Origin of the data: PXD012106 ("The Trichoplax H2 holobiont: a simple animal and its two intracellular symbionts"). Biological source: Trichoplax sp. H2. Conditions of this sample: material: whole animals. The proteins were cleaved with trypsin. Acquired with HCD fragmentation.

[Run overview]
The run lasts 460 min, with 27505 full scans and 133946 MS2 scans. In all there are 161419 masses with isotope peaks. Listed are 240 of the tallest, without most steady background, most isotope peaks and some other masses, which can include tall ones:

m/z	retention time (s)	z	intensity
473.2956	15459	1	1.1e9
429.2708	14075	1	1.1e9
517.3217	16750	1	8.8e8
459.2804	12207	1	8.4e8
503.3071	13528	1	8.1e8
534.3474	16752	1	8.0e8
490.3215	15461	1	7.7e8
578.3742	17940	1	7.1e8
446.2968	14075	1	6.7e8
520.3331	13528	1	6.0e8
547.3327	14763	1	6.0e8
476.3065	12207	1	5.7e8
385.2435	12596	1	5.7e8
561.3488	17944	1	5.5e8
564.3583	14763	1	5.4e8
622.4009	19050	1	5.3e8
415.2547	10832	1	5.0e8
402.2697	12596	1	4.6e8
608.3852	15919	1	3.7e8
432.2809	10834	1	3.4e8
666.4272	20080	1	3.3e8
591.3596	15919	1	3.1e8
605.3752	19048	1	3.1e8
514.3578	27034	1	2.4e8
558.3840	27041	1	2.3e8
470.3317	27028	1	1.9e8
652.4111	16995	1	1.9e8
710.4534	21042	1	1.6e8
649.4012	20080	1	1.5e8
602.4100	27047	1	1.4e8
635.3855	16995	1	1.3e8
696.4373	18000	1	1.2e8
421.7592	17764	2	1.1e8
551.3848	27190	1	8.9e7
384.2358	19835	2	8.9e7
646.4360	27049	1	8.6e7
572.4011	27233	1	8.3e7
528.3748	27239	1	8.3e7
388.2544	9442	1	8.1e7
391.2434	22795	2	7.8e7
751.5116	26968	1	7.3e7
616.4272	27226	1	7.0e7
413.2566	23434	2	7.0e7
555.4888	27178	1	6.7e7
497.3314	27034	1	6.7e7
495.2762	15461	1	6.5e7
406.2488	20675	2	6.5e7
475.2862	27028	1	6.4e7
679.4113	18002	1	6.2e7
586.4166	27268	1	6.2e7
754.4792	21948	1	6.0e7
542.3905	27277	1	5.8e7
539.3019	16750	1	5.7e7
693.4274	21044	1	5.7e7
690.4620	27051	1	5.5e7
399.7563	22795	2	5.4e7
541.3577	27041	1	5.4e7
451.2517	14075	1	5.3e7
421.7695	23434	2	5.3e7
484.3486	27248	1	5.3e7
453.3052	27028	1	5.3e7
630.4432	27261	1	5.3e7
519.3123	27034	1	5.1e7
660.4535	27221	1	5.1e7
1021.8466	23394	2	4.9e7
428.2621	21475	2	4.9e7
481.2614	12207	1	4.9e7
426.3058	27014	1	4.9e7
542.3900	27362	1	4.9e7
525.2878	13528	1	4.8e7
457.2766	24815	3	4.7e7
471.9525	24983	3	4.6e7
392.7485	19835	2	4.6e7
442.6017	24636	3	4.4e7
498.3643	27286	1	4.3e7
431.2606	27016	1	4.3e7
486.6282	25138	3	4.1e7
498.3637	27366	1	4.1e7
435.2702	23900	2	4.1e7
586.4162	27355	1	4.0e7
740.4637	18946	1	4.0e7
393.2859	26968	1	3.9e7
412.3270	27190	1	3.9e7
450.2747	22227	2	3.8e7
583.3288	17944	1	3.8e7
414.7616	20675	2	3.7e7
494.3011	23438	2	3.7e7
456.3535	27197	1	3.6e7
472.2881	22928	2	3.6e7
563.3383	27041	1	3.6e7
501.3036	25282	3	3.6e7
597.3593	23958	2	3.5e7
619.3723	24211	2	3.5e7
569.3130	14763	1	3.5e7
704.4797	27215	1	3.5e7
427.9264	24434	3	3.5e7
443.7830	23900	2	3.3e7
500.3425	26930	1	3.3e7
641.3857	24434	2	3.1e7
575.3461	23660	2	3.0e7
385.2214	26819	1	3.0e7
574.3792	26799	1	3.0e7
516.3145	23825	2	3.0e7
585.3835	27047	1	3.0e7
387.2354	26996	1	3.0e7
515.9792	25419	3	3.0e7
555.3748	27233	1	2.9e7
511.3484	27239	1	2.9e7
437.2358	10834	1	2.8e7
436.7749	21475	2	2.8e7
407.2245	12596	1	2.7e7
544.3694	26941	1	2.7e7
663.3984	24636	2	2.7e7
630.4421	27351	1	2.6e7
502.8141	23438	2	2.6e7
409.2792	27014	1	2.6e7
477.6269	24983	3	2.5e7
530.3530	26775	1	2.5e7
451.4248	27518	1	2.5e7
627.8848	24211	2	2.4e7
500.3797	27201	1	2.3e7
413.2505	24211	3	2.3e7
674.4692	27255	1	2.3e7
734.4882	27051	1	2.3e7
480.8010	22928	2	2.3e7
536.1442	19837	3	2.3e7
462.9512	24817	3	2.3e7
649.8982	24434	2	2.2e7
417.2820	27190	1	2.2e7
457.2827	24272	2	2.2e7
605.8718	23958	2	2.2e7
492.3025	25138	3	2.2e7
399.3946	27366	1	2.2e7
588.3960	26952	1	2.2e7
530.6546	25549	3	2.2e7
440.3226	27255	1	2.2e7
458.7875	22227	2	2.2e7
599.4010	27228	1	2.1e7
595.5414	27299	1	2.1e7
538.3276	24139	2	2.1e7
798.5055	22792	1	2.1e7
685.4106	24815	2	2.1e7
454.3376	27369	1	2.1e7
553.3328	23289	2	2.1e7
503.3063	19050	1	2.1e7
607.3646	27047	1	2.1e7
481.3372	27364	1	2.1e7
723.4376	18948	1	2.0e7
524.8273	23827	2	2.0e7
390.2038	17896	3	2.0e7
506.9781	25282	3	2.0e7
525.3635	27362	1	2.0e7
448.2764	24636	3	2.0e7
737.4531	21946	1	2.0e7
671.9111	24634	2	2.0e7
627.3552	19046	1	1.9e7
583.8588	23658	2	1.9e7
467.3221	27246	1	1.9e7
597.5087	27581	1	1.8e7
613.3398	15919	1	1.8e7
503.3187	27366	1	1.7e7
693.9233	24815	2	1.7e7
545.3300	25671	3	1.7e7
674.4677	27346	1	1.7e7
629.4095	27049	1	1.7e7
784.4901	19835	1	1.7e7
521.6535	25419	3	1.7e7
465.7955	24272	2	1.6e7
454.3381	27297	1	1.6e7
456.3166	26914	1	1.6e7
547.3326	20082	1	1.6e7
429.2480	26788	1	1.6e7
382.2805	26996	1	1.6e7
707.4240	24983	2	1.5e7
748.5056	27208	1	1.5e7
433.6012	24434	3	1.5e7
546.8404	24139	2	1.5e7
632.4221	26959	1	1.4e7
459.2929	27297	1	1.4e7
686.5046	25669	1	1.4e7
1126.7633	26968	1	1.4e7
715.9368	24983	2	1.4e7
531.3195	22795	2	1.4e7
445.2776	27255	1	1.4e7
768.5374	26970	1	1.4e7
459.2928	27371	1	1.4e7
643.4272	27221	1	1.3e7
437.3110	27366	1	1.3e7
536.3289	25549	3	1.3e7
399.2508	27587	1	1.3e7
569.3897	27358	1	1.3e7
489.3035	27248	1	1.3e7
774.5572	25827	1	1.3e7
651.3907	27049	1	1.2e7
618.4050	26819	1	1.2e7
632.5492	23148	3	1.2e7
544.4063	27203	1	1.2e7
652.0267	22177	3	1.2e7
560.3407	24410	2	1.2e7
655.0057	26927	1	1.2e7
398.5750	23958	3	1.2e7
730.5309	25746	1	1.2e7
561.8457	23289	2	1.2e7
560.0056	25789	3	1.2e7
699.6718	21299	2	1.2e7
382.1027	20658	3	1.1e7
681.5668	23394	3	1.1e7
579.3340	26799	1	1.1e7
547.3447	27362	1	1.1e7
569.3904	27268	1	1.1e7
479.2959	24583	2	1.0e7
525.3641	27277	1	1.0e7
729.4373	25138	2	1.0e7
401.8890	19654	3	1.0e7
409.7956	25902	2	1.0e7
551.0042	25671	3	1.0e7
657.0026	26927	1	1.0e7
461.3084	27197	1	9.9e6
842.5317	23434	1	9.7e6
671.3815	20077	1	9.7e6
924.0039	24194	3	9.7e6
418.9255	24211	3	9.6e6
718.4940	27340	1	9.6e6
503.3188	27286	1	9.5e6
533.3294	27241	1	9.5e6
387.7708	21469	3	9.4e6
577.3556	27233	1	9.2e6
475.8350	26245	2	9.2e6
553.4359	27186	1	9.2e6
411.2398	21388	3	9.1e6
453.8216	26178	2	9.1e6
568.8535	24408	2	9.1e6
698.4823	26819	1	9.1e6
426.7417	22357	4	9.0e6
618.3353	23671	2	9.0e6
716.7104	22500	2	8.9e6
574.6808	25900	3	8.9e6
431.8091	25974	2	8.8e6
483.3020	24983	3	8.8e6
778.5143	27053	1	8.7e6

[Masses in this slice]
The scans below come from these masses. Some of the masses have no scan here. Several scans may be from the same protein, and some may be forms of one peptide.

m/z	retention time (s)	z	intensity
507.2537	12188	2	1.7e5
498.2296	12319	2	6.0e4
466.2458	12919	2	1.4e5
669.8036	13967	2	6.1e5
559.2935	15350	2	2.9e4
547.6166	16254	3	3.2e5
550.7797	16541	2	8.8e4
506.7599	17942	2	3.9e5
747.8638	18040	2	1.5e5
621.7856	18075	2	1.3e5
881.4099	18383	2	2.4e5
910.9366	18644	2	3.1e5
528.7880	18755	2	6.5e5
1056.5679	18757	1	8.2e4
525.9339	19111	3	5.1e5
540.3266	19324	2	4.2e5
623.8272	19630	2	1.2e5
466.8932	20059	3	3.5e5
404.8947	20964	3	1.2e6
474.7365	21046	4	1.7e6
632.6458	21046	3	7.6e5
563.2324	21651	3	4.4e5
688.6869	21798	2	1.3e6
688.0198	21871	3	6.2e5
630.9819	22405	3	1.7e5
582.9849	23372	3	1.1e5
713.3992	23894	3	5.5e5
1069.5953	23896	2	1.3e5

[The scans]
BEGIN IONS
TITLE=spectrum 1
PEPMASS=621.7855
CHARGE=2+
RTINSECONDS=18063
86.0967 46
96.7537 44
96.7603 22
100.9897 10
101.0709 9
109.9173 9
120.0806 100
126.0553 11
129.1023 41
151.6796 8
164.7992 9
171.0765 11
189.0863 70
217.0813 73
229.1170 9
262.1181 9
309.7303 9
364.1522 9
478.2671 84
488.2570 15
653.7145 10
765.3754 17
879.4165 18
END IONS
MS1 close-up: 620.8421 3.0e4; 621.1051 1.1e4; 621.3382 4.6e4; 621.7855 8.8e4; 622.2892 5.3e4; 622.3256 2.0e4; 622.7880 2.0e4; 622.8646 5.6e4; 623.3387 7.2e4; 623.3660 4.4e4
Call: SEFNDATPSFK
How sure: good, 90%
Explained peaks: 120.0806: immonium F, 478.2671: y4, 217.0813: b2, 189.0863: a2, 129.1023: y1-H2O, 879.4165: y8, 765.3754: y7, 364.1522: b3, 262.1181: internal FN

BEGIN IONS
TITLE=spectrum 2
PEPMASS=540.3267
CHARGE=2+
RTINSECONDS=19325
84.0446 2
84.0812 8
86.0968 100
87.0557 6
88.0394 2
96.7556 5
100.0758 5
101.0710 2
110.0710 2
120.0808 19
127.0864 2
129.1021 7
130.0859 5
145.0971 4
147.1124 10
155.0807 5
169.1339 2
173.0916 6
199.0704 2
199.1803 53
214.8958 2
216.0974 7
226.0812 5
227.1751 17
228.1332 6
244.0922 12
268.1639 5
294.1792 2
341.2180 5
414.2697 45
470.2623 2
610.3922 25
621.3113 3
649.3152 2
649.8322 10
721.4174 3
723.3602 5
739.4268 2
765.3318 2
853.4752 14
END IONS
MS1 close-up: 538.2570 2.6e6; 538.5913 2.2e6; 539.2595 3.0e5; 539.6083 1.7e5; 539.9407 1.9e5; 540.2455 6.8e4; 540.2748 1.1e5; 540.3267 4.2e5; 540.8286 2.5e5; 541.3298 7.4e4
Call: LLNEPVPGIK
How sure: firm, 99%
Explained peaks: 86.0968: immonium L/I, 199.1803: a2, 414.2697: y4, 610.3922: y6, 227.1751: b2, 853.4752: y8, 244.0922: internal NE, 147.1124: y1, 84.0812: immonium K-NH3, 216.0974: internal NE-CO, 129.1021: y1-H2O, 228.1332: internal LN, 87.0557: immonium N, 130.0859: y1-NH3, 341.2180: b3, 226.0812: internal NE-H2O, 268.1639: internal PGI, 155.0807: internal PG, 721.4174: y7-H2O, 739.4268: y7, 84.0446: immonium E-H2O, 470.2623: b4, 127.0864: internal PG-CO, 294.1792: internal PVP

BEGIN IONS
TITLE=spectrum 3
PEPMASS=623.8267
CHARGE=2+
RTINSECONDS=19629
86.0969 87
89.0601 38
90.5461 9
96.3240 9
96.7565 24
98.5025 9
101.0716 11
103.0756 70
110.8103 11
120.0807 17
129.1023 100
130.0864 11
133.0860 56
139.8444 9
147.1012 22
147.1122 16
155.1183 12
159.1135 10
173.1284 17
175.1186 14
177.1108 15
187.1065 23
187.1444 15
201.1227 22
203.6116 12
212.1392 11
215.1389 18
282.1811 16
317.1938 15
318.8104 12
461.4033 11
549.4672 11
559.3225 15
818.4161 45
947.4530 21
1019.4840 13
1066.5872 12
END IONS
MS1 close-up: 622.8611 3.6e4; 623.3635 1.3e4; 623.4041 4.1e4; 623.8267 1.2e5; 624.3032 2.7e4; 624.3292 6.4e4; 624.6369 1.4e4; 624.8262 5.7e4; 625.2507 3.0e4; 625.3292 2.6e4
Call: LSVEC[+57.0215]VELAAR
How sure: firm, 99%
Explained peaks: 86.0969: immonium L/I, 818.4161: y7, 201.1227: b2, 947.4530: y8, 173.1284: a2, 282.1811: b3-H2O, 317.1938: y3, 559.3225: y5, 175.1186: y1

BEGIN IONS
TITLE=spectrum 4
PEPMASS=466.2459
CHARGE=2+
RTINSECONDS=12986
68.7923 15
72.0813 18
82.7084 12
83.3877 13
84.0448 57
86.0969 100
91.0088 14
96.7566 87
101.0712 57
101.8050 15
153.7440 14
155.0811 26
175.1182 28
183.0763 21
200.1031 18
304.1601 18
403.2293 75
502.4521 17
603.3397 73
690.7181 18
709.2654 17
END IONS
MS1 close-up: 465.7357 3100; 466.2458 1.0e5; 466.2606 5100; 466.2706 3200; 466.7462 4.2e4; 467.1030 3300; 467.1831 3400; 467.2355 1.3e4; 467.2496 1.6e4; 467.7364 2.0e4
Call: EAQSIVER
How sure: good, 95%
Explained peaks: 86.0969: immonium L/I, 403.2293: y3, 603.3397: y5, 84.0448: immonium E-H2O, 101.0712: immonium Q, 175.1182: y1, 183.0763: b2-H2O, 200.1031: internal AQ, 304.1601: y2, 72.0813: immonium V

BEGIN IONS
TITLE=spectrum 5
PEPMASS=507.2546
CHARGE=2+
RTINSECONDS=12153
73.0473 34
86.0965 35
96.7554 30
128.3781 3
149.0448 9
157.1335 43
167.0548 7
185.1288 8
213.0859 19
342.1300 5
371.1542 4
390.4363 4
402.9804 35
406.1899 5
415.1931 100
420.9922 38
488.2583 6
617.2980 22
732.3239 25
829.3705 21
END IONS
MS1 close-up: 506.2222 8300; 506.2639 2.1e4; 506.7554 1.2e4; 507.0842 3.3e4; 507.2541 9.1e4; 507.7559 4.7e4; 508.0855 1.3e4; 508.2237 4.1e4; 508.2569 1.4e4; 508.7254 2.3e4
Call: ALPDEQNAR
How sure: firm, 99%
Explained peaks: 415.1931: y7^2, 157.1335: a2, 86.0965: immonium L/I, 732.3239: y6, 617.2980: y5, 829.3705: y7, 213.0859: internal PD, 185.1288: b2, 488.2583: y4, 342.1300: internal PDE, 406.1899: y7-H2O^2

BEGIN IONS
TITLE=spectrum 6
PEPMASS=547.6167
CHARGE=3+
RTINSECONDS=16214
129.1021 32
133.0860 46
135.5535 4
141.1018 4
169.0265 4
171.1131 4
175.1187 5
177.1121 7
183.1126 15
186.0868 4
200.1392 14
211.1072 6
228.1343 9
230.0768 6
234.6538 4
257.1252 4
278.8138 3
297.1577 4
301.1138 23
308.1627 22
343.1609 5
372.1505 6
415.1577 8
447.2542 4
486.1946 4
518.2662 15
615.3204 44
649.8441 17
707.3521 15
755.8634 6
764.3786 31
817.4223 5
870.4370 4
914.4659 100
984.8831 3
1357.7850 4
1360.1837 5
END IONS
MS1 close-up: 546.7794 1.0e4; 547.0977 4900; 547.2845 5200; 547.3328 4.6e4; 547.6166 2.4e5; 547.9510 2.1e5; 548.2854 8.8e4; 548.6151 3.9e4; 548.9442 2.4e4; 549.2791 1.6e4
Call: INDANAKPTTPSQQR
How sure: firm, 99%
Explained peaks: 914.4659: y8, 615.3204: y5, 764.3786: y14^2, 301.1138: internal NDA, 308.1627: y5^2, 649.8441: y12^2, 518.2662: y4, 707.3521: y13^2, 200.1392: a2, 228.1343: b2, 415.1577: internal NDAN, 372.1505: internal DANA, 211.1072: b2-NH3, 230.0768: internal ND, 755.8634: y14-NH3^2, 817.4223: y7, 175.1187: y1, 343.1609: b3, 186.0868: internal AN, 257.1252: internal QQ

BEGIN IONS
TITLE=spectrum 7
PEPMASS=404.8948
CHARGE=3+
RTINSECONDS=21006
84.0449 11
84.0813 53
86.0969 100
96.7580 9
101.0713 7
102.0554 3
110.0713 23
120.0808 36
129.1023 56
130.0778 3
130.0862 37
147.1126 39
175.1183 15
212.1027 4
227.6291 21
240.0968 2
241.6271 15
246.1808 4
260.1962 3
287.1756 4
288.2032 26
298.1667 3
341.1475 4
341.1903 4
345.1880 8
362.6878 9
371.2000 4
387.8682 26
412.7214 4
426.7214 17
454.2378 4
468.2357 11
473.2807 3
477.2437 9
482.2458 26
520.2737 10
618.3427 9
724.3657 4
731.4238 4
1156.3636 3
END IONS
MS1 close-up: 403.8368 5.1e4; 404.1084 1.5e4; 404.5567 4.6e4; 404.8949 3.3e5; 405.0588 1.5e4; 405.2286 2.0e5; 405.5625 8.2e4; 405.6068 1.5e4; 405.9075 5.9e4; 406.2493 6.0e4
Call: RTSHIEQTIK
How sure: firm, 99%
Explained peaks: 86.0969: immonium L/I, 129.1023: y1-H2O, 84.0813: immonium K-NH3, 147.1126: y1, 130.0862: y1-NH3, 482.2458: b4, 110.0713: immonium H, 426.7214: b7^2, 241.6271: b4^2, 84.0449: immonium E-H2O, 468.2357: b8-H2O^2, 520.2737: y9-NH3^2, 362.6878: b6^2, 618.3427: y5, 477.2437: b8^2, 345.1880: b3, 101.0713: immonium Q, 724.3657: b6, 731.4238: y6, 260.1962: y2, 102.0554: immonium E, 298.1667: b5^2

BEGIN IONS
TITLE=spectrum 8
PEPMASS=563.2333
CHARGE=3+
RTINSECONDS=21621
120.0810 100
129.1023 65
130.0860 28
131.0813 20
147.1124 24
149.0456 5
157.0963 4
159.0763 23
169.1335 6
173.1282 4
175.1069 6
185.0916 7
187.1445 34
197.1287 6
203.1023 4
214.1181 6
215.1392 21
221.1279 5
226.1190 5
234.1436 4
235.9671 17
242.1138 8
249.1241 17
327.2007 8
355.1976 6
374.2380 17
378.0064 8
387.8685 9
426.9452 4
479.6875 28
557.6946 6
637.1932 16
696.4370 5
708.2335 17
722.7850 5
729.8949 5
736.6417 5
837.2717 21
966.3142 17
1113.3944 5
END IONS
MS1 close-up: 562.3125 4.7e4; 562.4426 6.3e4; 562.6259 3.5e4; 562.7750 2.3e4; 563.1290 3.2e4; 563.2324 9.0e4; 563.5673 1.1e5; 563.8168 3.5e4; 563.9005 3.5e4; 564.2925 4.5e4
Call: unknown

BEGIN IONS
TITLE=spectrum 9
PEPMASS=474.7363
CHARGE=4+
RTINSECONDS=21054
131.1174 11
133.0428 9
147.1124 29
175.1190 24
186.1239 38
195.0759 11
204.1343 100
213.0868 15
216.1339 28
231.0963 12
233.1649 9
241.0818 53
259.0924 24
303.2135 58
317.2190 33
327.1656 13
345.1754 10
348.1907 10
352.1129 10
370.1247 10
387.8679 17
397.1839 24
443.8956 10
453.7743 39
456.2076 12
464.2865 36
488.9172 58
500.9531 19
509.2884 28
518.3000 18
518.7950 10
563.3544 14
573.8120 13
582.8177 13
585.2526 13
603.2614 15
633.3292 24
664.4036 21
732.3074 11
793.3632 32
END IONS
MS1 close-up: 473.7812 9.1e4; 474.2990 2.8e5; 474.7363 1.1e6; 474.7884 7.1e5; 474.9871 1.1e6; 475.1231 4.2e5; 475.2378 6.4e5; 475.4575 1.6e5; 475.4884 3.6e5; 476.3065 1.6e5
Call: SKEEEEEEGGKTVFIGK
How sure: firm, 99%
Explained peaks: 204.1343: y2, 241.0818: internal EE-H2O, 453.7743: y9^2, 186.1239: y2-H2O, 464.2865: y4, 317.2190: y3, 147.1124: y1, 509.2884: y10-H2O^2, 216.1339: b2, 259.0924: internal EE, 664.4036: y6, 518.3000: y10^2, 603.2614: b5, 563.3544: y5, 585.2526: b5-H2O, 327.1656: b3-H2O, 573.8120: y11-H2O^2, 582.8177: y11^2, 231.0963: internal EE-CO, 456.2076: b4-H2O, 732.3074: b6, 348.1907: internal TVF, 345.1754: b3

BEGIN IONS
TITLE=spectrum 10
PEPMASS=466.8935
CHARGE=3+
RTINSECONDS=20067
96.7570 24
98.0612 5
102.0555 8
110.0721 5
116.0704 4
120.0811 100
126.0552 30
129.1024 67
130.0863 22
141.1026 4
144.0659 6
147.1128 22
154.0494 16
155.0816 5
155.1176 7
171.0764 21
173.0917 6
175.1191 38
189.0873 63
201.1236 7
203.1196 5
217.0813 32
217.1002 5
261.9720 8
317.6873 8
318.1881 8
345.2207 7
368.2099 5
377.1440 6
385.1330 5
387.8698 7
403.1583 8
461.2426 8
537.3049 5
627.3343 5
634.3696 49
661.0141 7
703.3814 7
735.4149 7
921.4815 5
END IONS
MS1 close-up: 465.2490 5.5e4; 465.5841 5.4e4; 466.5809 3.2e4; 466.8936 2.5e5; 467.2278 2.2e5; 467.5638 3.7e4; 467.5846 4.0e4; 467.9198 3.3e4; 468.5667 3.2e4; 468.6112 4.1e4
Compared with scan 1, the neutral mass is about 156.10 Da heavier. Shared peaks include that scan's b2. Moved by the same mass: scan 1's y4 to 634.3696 (y5 here), y7 to 921.4815 (y8 here).
Call: SEFNDATPSFKR
How sure: firm, 99%
Explained peaks: 120.0811: immonium F, 189.0873: a2, 634.3696: y5, 175.1191: y1, 217.0813: b2, 461.2426: y8^2, 102.0555: immonium E, 317.6873: y5^2, 735.4149: y6, 377.1440: internal FND, 173.0917: internal AT, 537.3049: y4, 155.0816: internal AT-H2O, 921.4815: y8, 368.2099: y6^2

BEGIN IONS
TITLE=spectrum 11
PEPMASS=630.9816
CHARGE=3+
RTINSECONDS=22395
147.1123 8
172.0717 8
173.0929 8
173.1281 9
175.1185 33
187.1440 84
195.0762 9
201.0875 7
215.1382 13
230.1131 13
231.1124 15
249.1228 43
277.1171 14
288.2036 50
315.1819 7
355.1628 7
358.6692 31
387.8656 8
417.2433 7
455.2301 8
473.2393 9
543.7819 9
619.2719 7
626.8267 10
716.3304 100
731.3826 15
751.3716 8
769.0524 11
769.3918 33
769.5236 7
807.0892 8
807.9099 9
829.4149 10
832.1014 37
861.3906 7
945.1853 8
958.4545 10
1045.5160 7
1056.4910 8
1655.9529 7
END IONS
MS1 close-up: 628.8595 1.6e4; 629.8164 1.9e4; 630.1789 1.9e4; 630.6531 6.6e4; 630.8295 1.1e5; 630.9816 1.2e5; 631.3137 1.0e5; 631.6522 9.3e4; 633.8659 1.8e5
Call: EFLTQWKEIPNNSER
How sure: firm, 99%
Explained peaks: 716.3304: y6, 187.1440: internal LT-CO, 249.1228: a2, 175.1185: y1, 358.6692: y6^2, 277.1171: b2, 215.1382: internal LT, 230.1131: internal TQ, 829.4149: y7, 958.4545: y8, 807.9099: y13^2, 473.2393: b4-H2O, 543.7819: y9^2, 751.3716: y12^2, 315.1819: internal WK, 619.2719: y5

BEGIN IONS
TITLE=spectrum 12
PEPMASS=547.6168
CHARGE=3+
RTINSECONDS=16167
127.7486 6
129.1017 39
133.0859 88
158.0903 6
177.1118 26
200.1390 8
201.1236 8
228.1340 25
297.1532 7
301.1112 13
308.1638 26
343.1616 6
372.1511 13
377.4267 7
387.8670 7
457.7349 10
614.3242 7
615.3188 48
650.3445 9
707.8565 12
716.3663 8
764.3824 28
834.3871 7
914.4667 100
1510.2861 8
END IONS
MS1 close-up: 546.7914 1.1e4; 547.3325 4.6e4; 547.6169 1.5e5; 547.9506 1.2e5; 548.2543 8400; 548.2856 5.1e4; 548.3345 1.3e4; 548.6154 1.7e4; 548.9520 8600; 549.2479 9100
The same precursor as scan 6. Shared peaks include that scan's b2, b3, y5, y5^2, y8 and y14^2.
Call: INDANAKPTTPSQQR
How sure: firm, 99%
Explained peaks: 914.4667: y8, 615.3188: y5, 764.3824: y14^2, 308.1638: y5^2, 228.1340: b2, 301.1112: internal NDA, 372.1511: internal DANA, 457.7349: y8^2, 716.3663: y6, 200.1390: a2, 614.3242: y11^2, 158.0903: y1-NH3, 343.1616: b3

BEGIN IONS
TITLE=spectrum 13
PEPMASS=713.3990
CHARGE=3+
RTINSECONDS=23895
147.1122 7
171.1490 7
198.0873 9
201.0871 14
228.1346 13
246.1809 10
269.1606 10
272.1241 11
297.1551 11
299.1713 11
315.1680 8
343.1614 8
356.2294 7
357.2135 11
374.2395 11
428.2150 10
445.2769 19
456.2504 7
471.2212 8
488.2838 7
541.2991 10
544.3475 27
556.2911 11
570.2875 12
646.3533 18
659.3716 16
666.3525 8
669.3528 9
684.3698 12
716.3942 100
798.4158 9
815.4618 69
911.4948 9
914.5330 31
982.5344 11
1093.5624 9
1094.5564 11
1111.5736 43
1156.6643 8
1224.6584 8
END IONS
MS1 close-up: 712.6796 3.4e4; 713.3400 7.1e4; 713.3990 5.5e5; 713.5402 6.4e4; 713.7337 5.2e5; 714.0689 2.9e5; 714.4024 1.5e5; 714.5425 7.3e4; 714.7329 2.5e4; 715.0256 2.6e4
Call: GGTVQQINIAEIVVGDVAQVK
How sure: firm, 99%
Explained peaks: 716.3942: y7, 815.4618: y8, 1111.5736: b11, 914.5330: y9, 544.3475: y5, 445.2769: y4, 659.3716: y6, 201.0871: internal AE, 228.1346: internal VQ, 684.3698: b7, 374.2395: y3, 272.1241: internal VGD, 297.1551: b4-H2O, 357.2135: y3-NH3, 299.1713: internal NIA, 982.5344: b10, 1094.5564: b11-NH3, 428.2150: internal NIAE, 246.1809: y2, 1093.5624: b11-H2O, 798.4158: b8, 911.4948: b9, 198.0873: b3-H2O, 343.1614: internal GDVA, 666.3525: b7-H2O, 1224.6584: b12, 315.1680: b4, 1156.6643: y11, 356.2294: y3-H2O, 147.1122: y1

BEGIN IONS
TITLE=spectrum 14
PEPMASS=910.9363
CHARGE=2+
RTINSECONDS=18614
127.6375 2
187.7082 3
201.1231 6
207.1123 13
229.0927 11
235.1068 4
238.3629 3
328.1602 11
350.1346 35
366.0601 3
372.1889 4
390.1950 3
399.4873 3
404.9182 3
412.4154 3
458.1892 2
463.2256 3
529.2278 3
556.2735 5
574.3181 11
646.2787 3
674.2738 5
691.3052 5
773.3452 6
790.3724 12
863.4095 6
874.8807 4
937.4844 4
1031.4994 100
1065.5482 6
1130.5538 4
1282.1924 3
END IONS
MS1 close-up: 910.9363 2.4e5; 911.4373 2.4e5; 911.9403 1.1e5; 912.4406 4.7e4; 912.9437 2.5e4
Call: SFDINNVPASSDAIENK
How sure: firm, 99%
Explained peaks: 1031.4994: y10, 350.1346: b3, 207.1123: a2, 790.3724: b7, 328.1602: internal NNV, 229.0927: internal NN, 574.3181: y5, 863.4095: y8, 773.3452: b7-NH3, 691.3052: b6, 674.2738: b6-NH3, 235.1068: b2, 372.1889: y3-H2O, 390.1950: y3, 529.2278: internal PASSDA, 458.1892: internal PASSD

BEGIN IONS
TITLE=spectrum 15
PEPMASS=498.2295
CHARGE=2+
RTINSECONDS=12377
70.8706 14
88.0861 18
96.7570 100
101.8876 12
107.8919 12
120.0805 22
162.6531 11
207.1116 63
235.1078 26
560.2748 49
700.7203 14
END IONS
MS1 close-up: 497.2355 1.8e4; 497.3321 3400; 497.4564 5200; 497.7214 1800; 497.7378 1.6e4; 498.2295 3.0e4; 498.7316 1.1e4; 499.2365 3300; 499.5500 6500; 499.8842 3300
Call: SFSNPSSGGR
How sure: tentative, 60%
Also possible: another sequence or form [tentative, 40%]
Explained peaks: 207.1116: a2, 560.2748: y6, 235.1078: b2, 120.0805: immonium F

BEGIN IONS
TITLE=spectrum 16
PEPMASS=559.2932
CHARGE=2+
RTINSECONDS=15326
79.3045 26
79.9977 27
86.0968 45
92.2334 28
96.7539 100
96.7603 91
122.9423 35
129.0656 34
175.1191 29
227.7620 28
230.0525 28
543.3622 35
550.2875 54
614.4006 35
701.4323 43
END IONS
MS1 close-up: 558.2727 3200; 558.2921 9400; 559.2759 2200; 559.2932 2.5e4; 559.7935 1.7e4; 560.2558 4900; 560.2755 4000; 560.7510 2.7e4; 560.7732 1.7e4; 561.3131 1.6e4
Call: QC[+57.0215]QSAGIVVR
How sure: good, 90%
Explained peaks: 550.2875: precursor-H2O^2, 86.0968: immonium L/I, 701.4323: y7, 543.3622: y5, 614.4006: y6, 175.1191: y1

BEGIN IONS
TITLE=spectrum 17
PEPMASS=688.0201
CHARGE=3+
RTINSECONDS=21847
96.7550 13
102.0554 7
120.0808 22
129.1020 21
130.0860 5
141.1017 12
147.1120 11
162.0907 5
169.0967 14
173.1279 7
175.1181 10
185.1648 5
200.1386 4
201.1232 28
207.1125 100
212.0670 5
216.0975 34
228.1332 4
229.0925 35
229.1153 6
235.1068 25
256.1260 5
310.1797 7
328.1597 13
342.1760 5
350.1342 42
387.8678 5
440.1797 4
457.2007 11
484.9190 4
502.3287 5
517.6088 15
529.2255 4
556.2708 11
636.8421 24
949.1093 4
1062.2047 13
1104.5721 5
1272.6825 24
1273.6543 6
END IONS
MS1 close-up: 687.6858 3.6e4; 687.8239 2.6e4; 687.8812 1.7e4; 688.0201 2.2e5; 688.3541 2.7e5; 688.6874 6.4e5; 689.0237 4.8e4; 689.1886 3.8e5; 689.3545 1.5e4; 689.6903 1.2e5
Compared with scan 14, the neutral mass is about 241.18 Da heavier. Recurring here: that scan's b2 and b3. Shifted by that mass: scan 14's y8 to 1104.5721 (y10 here), y10 to 1272.6825 (y12 here).
Call: SFDINNVPASSDAIENKLK
How sure: good, 90%
Explained peaks: 207.1125: a2, 350.1342: b3, 229.0925: internal NN, 201.1232: internal DI-CO, 235.1068: b2, 636.8421: y12^2, 1272.6825: y12, 120.0808: immonium F, 129.1020: y1-H2O, 169.0967: internal PA, 328.1597: internal NNV, 141.1017: internal PA-CO, 457.2007: internal DINN, 147.1120: y1, 102.0554: immonium E, 229.1153: internal DI, 130.0860: y1-NH3, 256.1260: internal PAS, 1104.5721: y10, 502.3287: y4, 342.1760: internal INN, 529.2255: internal PASSDA, 228.1332: internal IN, 200.1386: internal IN-CO

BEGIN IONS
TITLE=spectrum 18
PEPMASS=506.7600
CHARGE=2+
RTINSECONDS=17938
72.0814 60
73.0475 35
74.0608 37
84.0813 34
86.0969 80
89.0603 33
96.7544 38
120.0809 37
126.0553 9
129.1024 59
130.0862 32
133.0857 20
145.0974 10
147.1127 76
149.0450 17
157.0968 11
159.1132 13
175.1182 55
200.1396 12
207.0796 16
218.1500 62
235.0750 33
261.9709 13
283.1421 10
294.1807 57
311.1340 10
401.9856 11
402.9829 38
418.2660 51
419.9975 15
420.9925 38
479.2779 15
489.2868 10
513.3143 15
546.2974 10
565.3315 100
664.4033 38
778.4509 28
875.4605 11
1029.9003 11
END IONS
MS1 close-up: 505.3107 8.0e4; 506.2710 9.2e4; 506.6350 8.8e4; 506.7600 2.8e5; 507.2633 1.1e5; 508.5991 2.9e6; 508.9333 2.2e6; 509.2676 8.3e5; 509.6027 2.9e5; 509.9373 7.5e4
Call: M[+15.9949]SNVFTVAK
How sure: firm, 99%
Explained peaks: 565.3315: y5, 147.1127: y1, 218.1500: y2, 72.0814: immonium V, 129.1024: y1-H2O, 418.2660: y4, 664.4033: y6, 120.0809: immonium F, 74.0608: immonium T, 84.0813: immonium K-NH3, 235.0750: b2, 130.0862: y1-NH3, 778.4509: y7, 207.0796: a2, 200.1396: y2-H2O

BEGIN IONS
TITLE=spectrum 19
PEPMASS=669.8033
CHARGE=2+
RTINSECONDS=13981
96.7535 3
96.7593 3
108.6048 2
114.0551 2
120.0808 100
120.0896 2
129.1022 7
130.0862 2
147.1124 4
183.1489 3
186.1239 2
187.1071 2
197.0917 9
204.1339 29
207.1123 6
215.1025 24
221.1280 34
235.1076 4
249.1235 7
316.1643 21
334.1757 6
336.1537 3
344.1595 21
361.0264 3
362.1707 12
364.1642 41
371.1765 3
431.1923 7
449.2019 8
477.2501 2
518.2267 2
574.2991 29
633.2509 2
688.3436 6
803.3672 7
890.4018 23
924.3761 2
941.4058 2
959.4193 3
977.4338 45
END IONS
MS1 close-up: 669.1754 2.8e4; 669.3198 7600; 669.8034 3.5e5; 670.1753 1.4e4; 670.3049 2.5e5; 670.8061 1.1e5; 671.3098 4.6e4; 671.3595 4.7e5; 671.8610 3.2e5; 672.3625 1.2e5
Call: [+42.0106]-ATFSSDNPIC[+57.0215]GK
How sure: firm, 99%
Explained peaks: 120.0808: immonium F, 977.4338: y9, 364.1642: y3, 221.1280: internal TF-CO, 204.1339: y2, 574.2991: y5, 215.1025: b2, 890.4018: y8, 344.1595: b3-H2O, 362.1707: b3, 197.0917: b2-H2O, 449.2019: b4, 129.1022: y1-H2O, 249.1235: internal TF, 431.1923: b4-H2O, 803.3672: y7, 688.3436: y6, 207.1123: internal FS-CO, 334.1757: a3, 147.1124: y1, 235.1076: internal FS, 959.4193: y9-H2O, 371.1765: internal PIC[+57.0215], 336.1537: internal TFS, 518.2267: b5-H2O, 477.2501: y4, 186.1239: y2-H2O, 130.0862: y1-NH3, 187.1071: a2, 114.0551: b1, 633.2509: b6-H2O

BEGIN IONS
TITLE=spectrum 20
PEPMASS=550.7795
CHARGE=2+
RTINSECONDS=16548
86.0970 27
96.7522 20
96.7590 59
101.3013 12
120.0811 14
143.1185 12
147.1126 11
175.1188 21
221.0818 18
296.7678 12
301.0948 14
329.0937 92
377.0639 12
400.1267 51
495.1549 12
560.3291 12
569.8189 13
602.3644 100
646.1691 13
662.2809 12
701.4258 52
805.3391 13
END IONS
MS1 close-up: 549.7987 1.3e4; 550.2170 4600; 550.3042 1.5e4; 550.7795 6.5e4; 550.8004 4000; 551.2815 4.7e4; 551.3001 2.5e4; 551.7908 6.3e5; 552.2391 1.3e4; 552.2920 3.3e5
Call: [-17.0265]-QC[+57.0215]QSAGIVVR
How sure: tentative, 60%
Also possible: another sequence or form [tentative, 40%]
Explained peaks: 701.4258: y7, 400.1267: b3, 86.0970: immonium L/I, 175.1188: y1

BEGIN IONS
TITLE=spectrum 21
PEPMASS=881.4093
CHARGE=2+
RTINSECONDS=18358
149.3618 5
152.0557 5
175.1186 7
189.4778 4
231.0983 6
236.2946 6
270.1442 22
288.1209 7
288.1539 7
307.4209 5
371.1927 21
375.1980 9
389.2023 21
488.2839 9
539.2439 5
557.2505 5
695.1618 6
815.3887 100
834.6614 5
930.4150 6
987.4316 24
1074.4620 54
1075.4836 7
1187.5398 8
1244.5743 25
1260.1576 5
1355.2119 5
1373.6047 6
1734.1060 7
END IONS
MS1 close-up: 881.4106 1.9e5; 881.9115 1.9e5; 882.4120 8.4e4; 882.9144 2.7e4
Call: SSITEGLSGDPDDIAER
How sure: firm, 99%
Explained peaks: 815.3887: y7, 1074.4620: y10, 1244.5743: y12, 987.4316: y9, 270.1442: b3-H2O, 389.2023: b4, 371.1927: b4-H2O, 375.1980: y3, 488.2839: y4, 1187.5398: y11, 175.1186: y1, 288.1209: internal TEG, 288.1539: b3, 1373.6047: y13, 930.4150: y8, 231.0983: internal TE, 557.2505: b6-H2O

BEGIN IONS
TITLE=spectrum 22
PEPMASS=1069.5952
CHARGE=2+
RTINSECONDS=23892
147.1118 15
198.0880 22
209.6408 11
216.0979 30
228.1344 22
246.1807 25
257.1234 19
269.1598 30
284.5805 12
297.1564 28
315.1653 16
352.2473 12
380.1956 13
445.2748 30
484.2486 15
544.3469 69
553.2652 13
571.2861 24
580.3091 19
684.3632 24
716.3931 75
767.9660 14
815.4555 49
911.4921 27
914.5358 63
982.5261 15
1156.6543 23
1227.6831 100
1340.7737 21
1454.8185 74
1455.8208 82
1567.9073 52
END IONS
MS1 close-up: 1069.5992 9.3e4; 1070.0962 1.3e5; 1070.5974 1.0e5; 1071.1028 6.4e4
Same neutral mass as scan 13, at another charge and at about the same time. Shared peaks include scan 13's y1, y2, y4, y5, y7, y8, y9 and y11.
Call: GGTVQQINIAEIVVGDVAQVK
How sure: firm, 99%
Explained peaks: 1227.6831: y12, 1455.8208: y14 iso1, 716.3931: y7, 1454.8185: y14, 544.3469: y5, 914.5358: y9, 1567.9073: y15, 815.4555: y8, 216.0979: b3, 445.2748: y4, 297.1564: b4-H2O, 911.4921: b9, 246.1807: y2, 571.2861: b6, 684.3632: b7, 1156.6543: y11, 198.0880: b3-H2O, 228.1344: internal VQ, 1340.7737: y13, 257.1234: internal QQ, 315.1653: b4, 982.5261: b10, 147.1118: y1, 484.2486: internal QQIN, 553.2652: b6-H2O

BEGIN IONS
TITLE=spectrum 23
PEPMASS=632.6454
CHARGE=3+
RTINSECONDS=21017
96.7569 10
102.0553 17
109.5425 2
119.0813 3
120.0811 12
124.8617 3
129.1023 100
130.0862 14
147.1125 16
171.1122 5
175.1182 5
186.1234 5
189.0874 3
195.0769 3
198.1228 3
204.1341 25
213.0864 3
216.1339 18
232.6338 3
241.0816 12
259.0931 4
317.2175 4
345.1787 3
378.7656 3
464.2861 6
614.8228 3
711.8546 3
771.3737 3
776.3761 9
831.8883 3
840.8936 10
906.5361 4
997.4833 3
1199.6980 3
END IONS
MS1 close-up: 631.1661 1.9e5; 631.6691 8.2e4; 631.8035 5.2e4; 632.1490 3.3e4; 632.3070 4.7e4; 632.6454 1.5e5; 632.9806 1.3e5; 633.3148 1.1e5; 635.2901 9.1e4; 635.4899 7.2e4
The same neutral mass as scan 9, at another charge. Recurring here: scan 9's b2, b3, y1, y2, y3 and y4.
Call: SKEEEEEEGGKTVFIGK
How sure: firm, 99%
Explained peaks: 129.1023: y1-H2O, 204.1341: y2, 216.1339: b2, 102.0553: immonium E, 147.1125: y1, 130.0862: y1-NH3, 241.0816: internal EE-H2O, 120.0811: immonium F, 840.8936: y15^2, 776.3761: y14^2, 464.2861: y4, 186.1234: y2-H2O, 171.1122: internal IG, 317.2175: y3, 259.0931: internal EE, 906.5361: y9, 831.8883: y15-H2O^2, 711.8546: y13^2, 345.1787: b3, 198.1228: b2-H2O

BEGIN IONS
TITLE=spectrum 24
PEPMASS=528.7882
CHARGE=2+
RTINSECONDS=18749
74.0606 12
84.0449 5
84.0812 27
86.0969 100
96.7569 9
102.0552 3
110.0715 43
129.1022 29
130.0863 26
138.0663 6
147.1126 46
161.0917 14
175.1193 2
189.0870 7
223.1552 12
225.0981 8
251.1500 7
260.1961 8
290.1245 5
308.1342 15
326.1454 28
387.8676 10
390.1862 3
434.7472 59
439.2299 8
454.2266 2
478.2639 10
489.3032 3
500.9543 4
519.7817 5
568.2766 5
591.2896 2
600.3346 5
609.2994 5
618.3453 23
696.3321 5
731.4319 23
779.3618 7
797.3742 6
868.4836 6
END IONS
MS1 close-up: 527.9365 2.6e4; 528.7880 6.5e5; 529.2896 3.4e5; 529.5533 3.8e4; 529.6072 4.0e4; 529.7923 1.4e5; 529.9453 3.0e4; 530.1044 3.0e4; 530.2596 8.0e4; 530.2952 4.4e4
Against scan 7, this peptide measures about 156.10 Da lighter. Recurring here: that scan's y1, y2, y5 and y6. Shifted by that mass: that scan's b3 to 189.0870 (b2 here), b4 to 326.1454 (b3 here), b6 to 568.2766 (b5 here).
Call: TSHIEQTIK
How sure: firm, 99%
Explained peaks: 86.0969: immonium L/I, 434.7472: y7^2, 147.1126: y1, 110.0715: immonium H, 129.1022: y1-H2O, 326.1454: b3, 84.0812: immonium K-NH3, 130.0863: y1-NH3, 618.3453: y5, 731.4319: y6, 308.1342: b3-H2O, 161.0917: a2, 223.1552: internal HI-CO, 74.0606: a1, 478.2639: y8^2, 439.2299: b4, 260.1961: y2, 225.0981: internal SH, 251.1500: internal HI, 189.0870: b2, 779.3618: b7-H2O, 797.3742: b7, 868.4836: y7, 568.2766: b5, 696.3321: b6, 600.3346: y5-H2O, 519.7817: precursor-H2O^2, 84.0449: immonium E-H2O, 390.1862: b7-H2O^2, 102.0552: immonium E, 489.3032: y4

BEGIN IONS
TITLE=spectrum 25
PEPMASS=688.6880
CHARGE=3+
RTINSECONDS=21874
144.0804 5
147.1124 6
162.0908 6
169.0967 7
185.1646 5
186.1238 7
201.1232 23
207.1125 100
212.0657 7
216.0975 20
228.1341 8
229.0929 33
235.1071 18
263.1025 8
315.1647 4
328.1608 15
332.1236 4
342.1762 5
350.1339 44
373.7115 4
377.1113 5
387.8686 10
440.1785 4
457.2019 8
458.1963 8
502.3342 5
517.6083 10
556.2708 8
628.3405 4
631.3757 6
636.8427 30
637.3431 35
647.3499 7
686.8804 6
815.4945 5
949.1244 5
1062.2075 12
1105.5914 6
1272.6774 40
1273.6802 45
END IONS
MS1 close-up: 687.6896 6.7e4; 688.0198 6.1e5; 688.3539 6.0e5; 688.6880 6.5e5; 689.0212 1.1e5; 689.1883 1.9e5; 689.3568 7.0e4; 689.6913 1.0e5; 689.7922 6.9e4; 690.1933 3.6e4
Call: SFDINNVPASSDAIENKLK picked at isotope +2
How sure: good, 90%
Explained peaks: 207.1125: a2, 1273.6802: y12 iso1, 350.1339: b3, 1272.6774: y12, 637.3431: y12^2 iso1, 229.0929: internal NN, 636.8427: y12^2, 235.1071: b2, 328.1608: internal NNV, 457.2019: internal DINN, 263.1025: internal FD, 228.1341: internal IN, 169.0967: internal PA, 147.1124: y1, 631.3757: y5, 342.1762: internal INN, 502.3342: y4, 815.4945: y7, 332.1236: b3-H2O

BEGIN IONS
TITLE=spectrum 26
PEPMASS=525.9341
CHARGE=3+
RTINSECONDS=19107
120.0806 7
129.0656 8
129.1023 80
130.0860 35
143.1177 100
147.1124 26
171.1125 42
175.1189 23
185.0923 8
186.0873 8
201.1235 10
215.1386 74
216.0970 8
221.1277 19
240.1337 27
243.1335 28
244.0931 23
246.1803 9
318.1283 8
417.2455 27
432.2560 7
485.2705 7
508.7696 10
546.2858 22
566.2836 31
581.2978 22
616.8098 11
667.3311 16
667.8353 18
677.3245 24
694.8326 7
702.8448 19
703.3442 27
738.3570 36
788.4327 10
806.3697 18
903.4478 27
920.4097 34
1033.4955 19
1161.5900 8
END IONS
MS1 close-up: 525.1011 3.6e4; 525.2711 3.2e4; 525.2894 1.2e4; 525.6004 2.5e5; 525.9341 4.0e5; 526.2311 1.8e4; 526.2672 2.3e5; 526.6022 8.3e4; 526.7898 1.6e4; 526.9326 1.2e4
Call: LETTDIDQEVKER
How sure: firm, 99%
Explained peaks: 215.1386: a2, 566.2836: y9^2, 243.1335: b2, 903.4478: y7, 175.1189: y1, 667.8353: y11^2 iso1, 667.3311: y11^2, 616.8098: y10^2, 788.4327: y6, 508.7696: y8^2, 318.1283: internal TTD, 432.2560: y3, 485.2705: internal QEVK

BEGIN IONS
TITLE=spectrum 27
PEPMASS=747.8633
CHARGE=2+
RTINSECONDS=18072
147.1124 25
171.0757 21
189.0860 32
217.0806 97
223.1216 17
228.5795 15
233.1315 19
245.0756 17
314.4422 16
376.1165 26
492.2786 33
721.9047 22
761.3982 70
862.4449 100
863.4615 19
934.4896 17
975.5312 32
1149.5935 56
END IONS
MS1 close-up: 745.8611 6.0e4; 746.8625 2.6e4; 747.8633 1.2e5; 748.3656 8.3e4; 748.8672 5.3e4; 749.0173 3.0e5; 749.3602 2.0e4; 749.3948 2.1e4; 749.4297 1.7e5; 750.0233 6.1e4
Call: TDESSLTGESDLIK
How sure: good, 90%
Explained peaks: 862.4449: y8, 217.0806: b2, 761.3982: y7, 1149.5935: y11, 975.5312: y9, 189.0860: a2, 147.1124: y1, 245.0756: internal DE

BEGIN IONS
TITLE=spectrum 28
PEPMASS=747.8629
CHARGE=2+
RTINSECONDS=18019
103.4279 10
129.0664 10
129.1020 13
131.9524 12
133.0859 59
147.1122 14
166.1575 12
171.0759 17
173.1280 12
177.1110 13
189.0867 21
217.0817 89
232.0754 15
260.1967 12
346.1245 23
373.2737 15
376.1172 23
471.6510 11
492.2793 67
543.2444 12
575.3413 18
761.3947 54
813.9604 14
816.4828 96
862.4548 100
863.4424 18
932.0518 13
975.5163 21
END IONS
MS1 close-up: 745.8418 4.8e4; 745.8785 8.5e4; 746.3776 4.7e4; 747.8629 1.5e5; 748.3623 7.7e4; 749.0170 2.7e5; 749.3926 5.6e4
Same precursor as scan 27. The peaks in common include scan 27's b2, y1, y7, y8 and y9.
Call: TDESSLTGESDLIK
How sure: firm, 99%
Explained peaks: 862.4548: y8, 217.0817: b2, 761.3947: y7, 346.1245: b3, 189.0867: a2, 975.5163: y9, 575.3413: y5, 373.2737: y3, 147.1122: y1, 129.1020: y1-H2O, 260.1967: y2

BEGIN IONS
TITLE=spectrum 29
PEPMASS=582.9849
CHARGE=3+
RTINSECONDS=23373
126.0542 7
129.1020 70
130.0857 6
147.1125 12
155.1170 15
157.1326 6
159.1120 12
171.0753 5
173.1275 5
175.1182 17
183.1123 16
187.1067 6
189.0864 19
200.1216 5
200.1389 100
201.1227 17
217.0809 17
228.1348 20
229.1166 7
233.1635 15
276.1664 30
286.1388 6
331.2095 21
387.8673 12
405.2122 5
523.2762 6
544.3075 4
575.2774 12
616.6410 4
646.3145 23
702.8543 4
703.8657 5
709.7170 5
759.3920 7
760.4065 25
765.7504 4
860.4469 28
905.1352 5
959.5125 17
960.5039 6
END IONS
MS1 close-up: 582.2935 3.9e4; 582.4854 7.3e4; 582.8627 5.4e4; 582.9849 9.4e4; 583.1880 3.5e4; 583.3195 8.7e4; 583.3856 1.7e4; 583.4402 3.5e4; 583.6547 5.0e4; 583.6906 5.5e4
Call: none found

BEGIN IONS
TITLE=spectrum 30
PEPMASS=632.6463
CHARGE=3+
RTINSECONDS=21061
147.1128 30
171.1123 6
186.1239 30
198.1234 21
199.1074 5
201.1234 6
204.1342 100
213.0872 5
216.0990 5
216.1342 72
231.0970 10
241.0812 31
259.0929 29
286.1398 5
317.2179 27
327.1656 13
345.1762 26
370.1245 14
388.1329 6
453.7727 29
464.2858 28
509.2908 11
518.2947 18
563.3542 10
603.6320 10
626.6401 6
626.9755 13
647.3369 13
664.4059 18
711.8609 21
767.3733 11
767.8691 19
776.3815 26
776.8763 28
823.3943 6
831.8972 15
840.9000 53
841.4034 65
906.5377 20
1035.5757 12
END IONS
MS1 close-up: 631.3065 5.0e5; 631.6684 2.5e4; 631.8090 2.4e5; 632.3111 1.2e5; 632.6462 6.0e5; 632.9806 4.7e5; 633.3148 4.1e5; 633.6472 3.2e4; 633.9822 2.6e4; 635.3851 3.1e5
The same neutral mass as scan 9, in a different charge state and at about the same time. The peaks in common include that scan's y1, y2, y3, y4, y5, y6, y9^2 and y10^2.
Call: SKEEEEEEGGKTVFIGK
How sure: firm, 99%
Explained peaks: 204.1342: y2, 216.1342: b2, 841.4034: y15^2 iso1, 840.9000: y15^2, 241.0812: internal EE-H2O, 147.1128: y1, 186.1239: y2-H2O, 453.7727: y9^2, 259.0929: internal EE, 464.2858: y4, 776.8763: y14^2 iso1, 317.2179: y3, 776.3815: y14^2, 345.1762: b3, 711.8609: y13^2, 198.1234: b2-H2O, 906.5377: y9, 767.8691: y14-NH3^2, 664.4059: y6, 518.2947: y10^2, 831.8972: y15-H2O^2, 370.1245: internal EEE-H2O, 647.3369: y12^2, 327.1656: b3-H2O, 626.9755: precursor-NH3^3, 1035.5757: y10, 509.2908: y10-H2O^2, 767.3733: y14-H2O^2, 603.6320: y16^3, 231.0970: internal EE-CO, 563.3542: y5, 171.1123: internal IG, 388.1329: internal EEE, 626.6401: precursor-H2O^3, 201.1234: internal TV, 199.1074: b2-NH3

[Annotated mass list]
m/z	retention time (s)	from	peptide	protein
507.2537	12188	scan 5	ALPDEQNAR	UBC core domain-containing protein (B3RUZ6)
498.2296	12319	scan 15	SFSNPSSGGR (uncertain)	RRM domain-containing protein (B3RZY1), if the peptide is right
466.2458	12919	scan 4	EAQSIVER	AP complex subunit beta (B3RYW3)
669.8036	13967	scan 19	[+42.0106]-ATFSSDNPIC[+57.0215]GK	Cytosolic fatty-acid binding proteins domain-containing protein (B3S4H2)
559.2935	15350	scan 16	QC[+57.0215]QSAGIVVR	Calcium-transporting ATPase (B3RY00)
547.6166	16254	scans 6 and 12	INDANAKPTTPSQQR	RRM domain-containing protein (B3RZY1)
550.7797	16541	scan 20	[-17.0265]-QC[+57.0215]QSAGIVVR (uncertain)	Calcium-transporting ATPase (B3RY00), if the peptide is right
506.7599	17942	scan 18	M[+15.9949]SNVFTVAK	AP complex subunit beta (B3RYW3)
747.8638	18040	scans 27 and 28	TDESSLTGESDLIK	Calcium-transporting ATPase (B3RY00)
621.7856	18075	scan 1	SEFNDATPSFK	RRM domain-containing protein (B3RZY1)
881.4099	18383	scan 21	SSITEGLSGDPDDIAER	Calcium-transporting ATPase (B3RY00)
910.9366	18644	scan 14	SFDINNVPASSDAIENK	AP complex subunit beta (B3RYW3)
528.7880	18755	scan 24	TSHIEQTIK	Cytosolic fatty-acid binding proteins domain-containing protein (B3S4H2)
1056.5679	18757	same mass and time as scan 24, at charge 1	TSHIEQTIK	Cytosolic fatty-acid binding proteins domain-containing protein (B3S4H2)
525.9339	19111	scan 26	LETTDIDQEVKER	TATA-binding protein interacting (TIP20) domain-containing protein (B3SA82)
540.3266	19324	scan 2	LLNEPVPGIK	UBC core domain-containing protein (B3RUZ6)
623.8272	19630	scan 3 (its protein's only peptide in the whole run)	LSVEC[+57.0215]VELAAR	Epidermal growth factor receptor substrate 15-like 1 (B3S3V2) (rests on one peptide)
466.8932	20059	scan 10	SEFNDATPSFKR	RRM domain-containing protein (B3RZY1)
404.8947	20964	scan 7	RTSHIEQTIK	Cytosolic fatty-acid binding proteins domain-containing protein (B3S4H2)
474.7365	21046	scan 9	SKEEEEEEGGKTVFIGK	RRM domain-containing protein (B3RZY1)
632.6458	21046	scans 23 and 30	SKEEEEEEGGKTVFIGK	RRM domain-containing protein (B3RZY1)
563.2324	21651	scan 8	not assigned	-
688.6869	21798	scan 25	SFDINNVPASSDAIENKLK picked at isotope +2	AP complex subunit beta (B3RYW3)
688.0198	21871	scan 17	SFDINNVPASSDAIENKLK	AP complex subunit beta (B3RYW3)
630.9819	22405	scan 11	EFLTQWKEIPNNSER	AP complex subunit beta (B3RYW3)
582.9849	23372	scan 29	not assigned	-
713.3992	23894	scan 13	GGTVQQINIAEIVVGDVAQVK	Calcium-transporting ATPase (B3RY00)
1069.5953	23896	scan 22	GGTVQQINIAEIVVGDVAQVK	Calcium-transporting ATPase (B3RY00)

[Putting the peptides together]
- Scans 1, 6, 9, 10, 12, 23 and 30: 4 peptides of RRM domain-containing protein (TRIADDRAFT_57615, B3RZY1, Trichoplax adhaerens). These scans cover residues 309-337 and 404-418 of its 575 residues. Scan 15 may belong here too.
- Scans 2 and 5: 2 peptides of UBC core domain-containing protein (TRIADDRAFT_37524, B3RUZ6, Trichoplax adhaerens). These scans cover residues 16-34 of its 156 residues.
- Scans 4, 11, 14, 17, 18 and 25: 5 peptides of AP complex subunit beta (TRIADDRAFT_57237, B3RYW3, Trichoplax adhaerens). These scans cover residues 234-241 and 835-877 of its 936 residues.
- Scans 7, 19 and 24: 3 peptides of Cytosolic fatty-acid binding proteins domain-containing protein (TRIADDRAFT_64165, B3S4H2, Trichoplax adhaerens). These scans cover residues 2-13 and 41-50 of its 141 residues.
- Scans 13, 16, 21, 22, 27 and 28: 4 peptides of Calcium-transporting ATPase (TRIADDRAFT_25320, B3RY00, Trichoplax adhaerens). These scans cover residues 44-60, 160-180, 199-212 and 632-641 of its 1038 residues. Scan 20 may belong here too.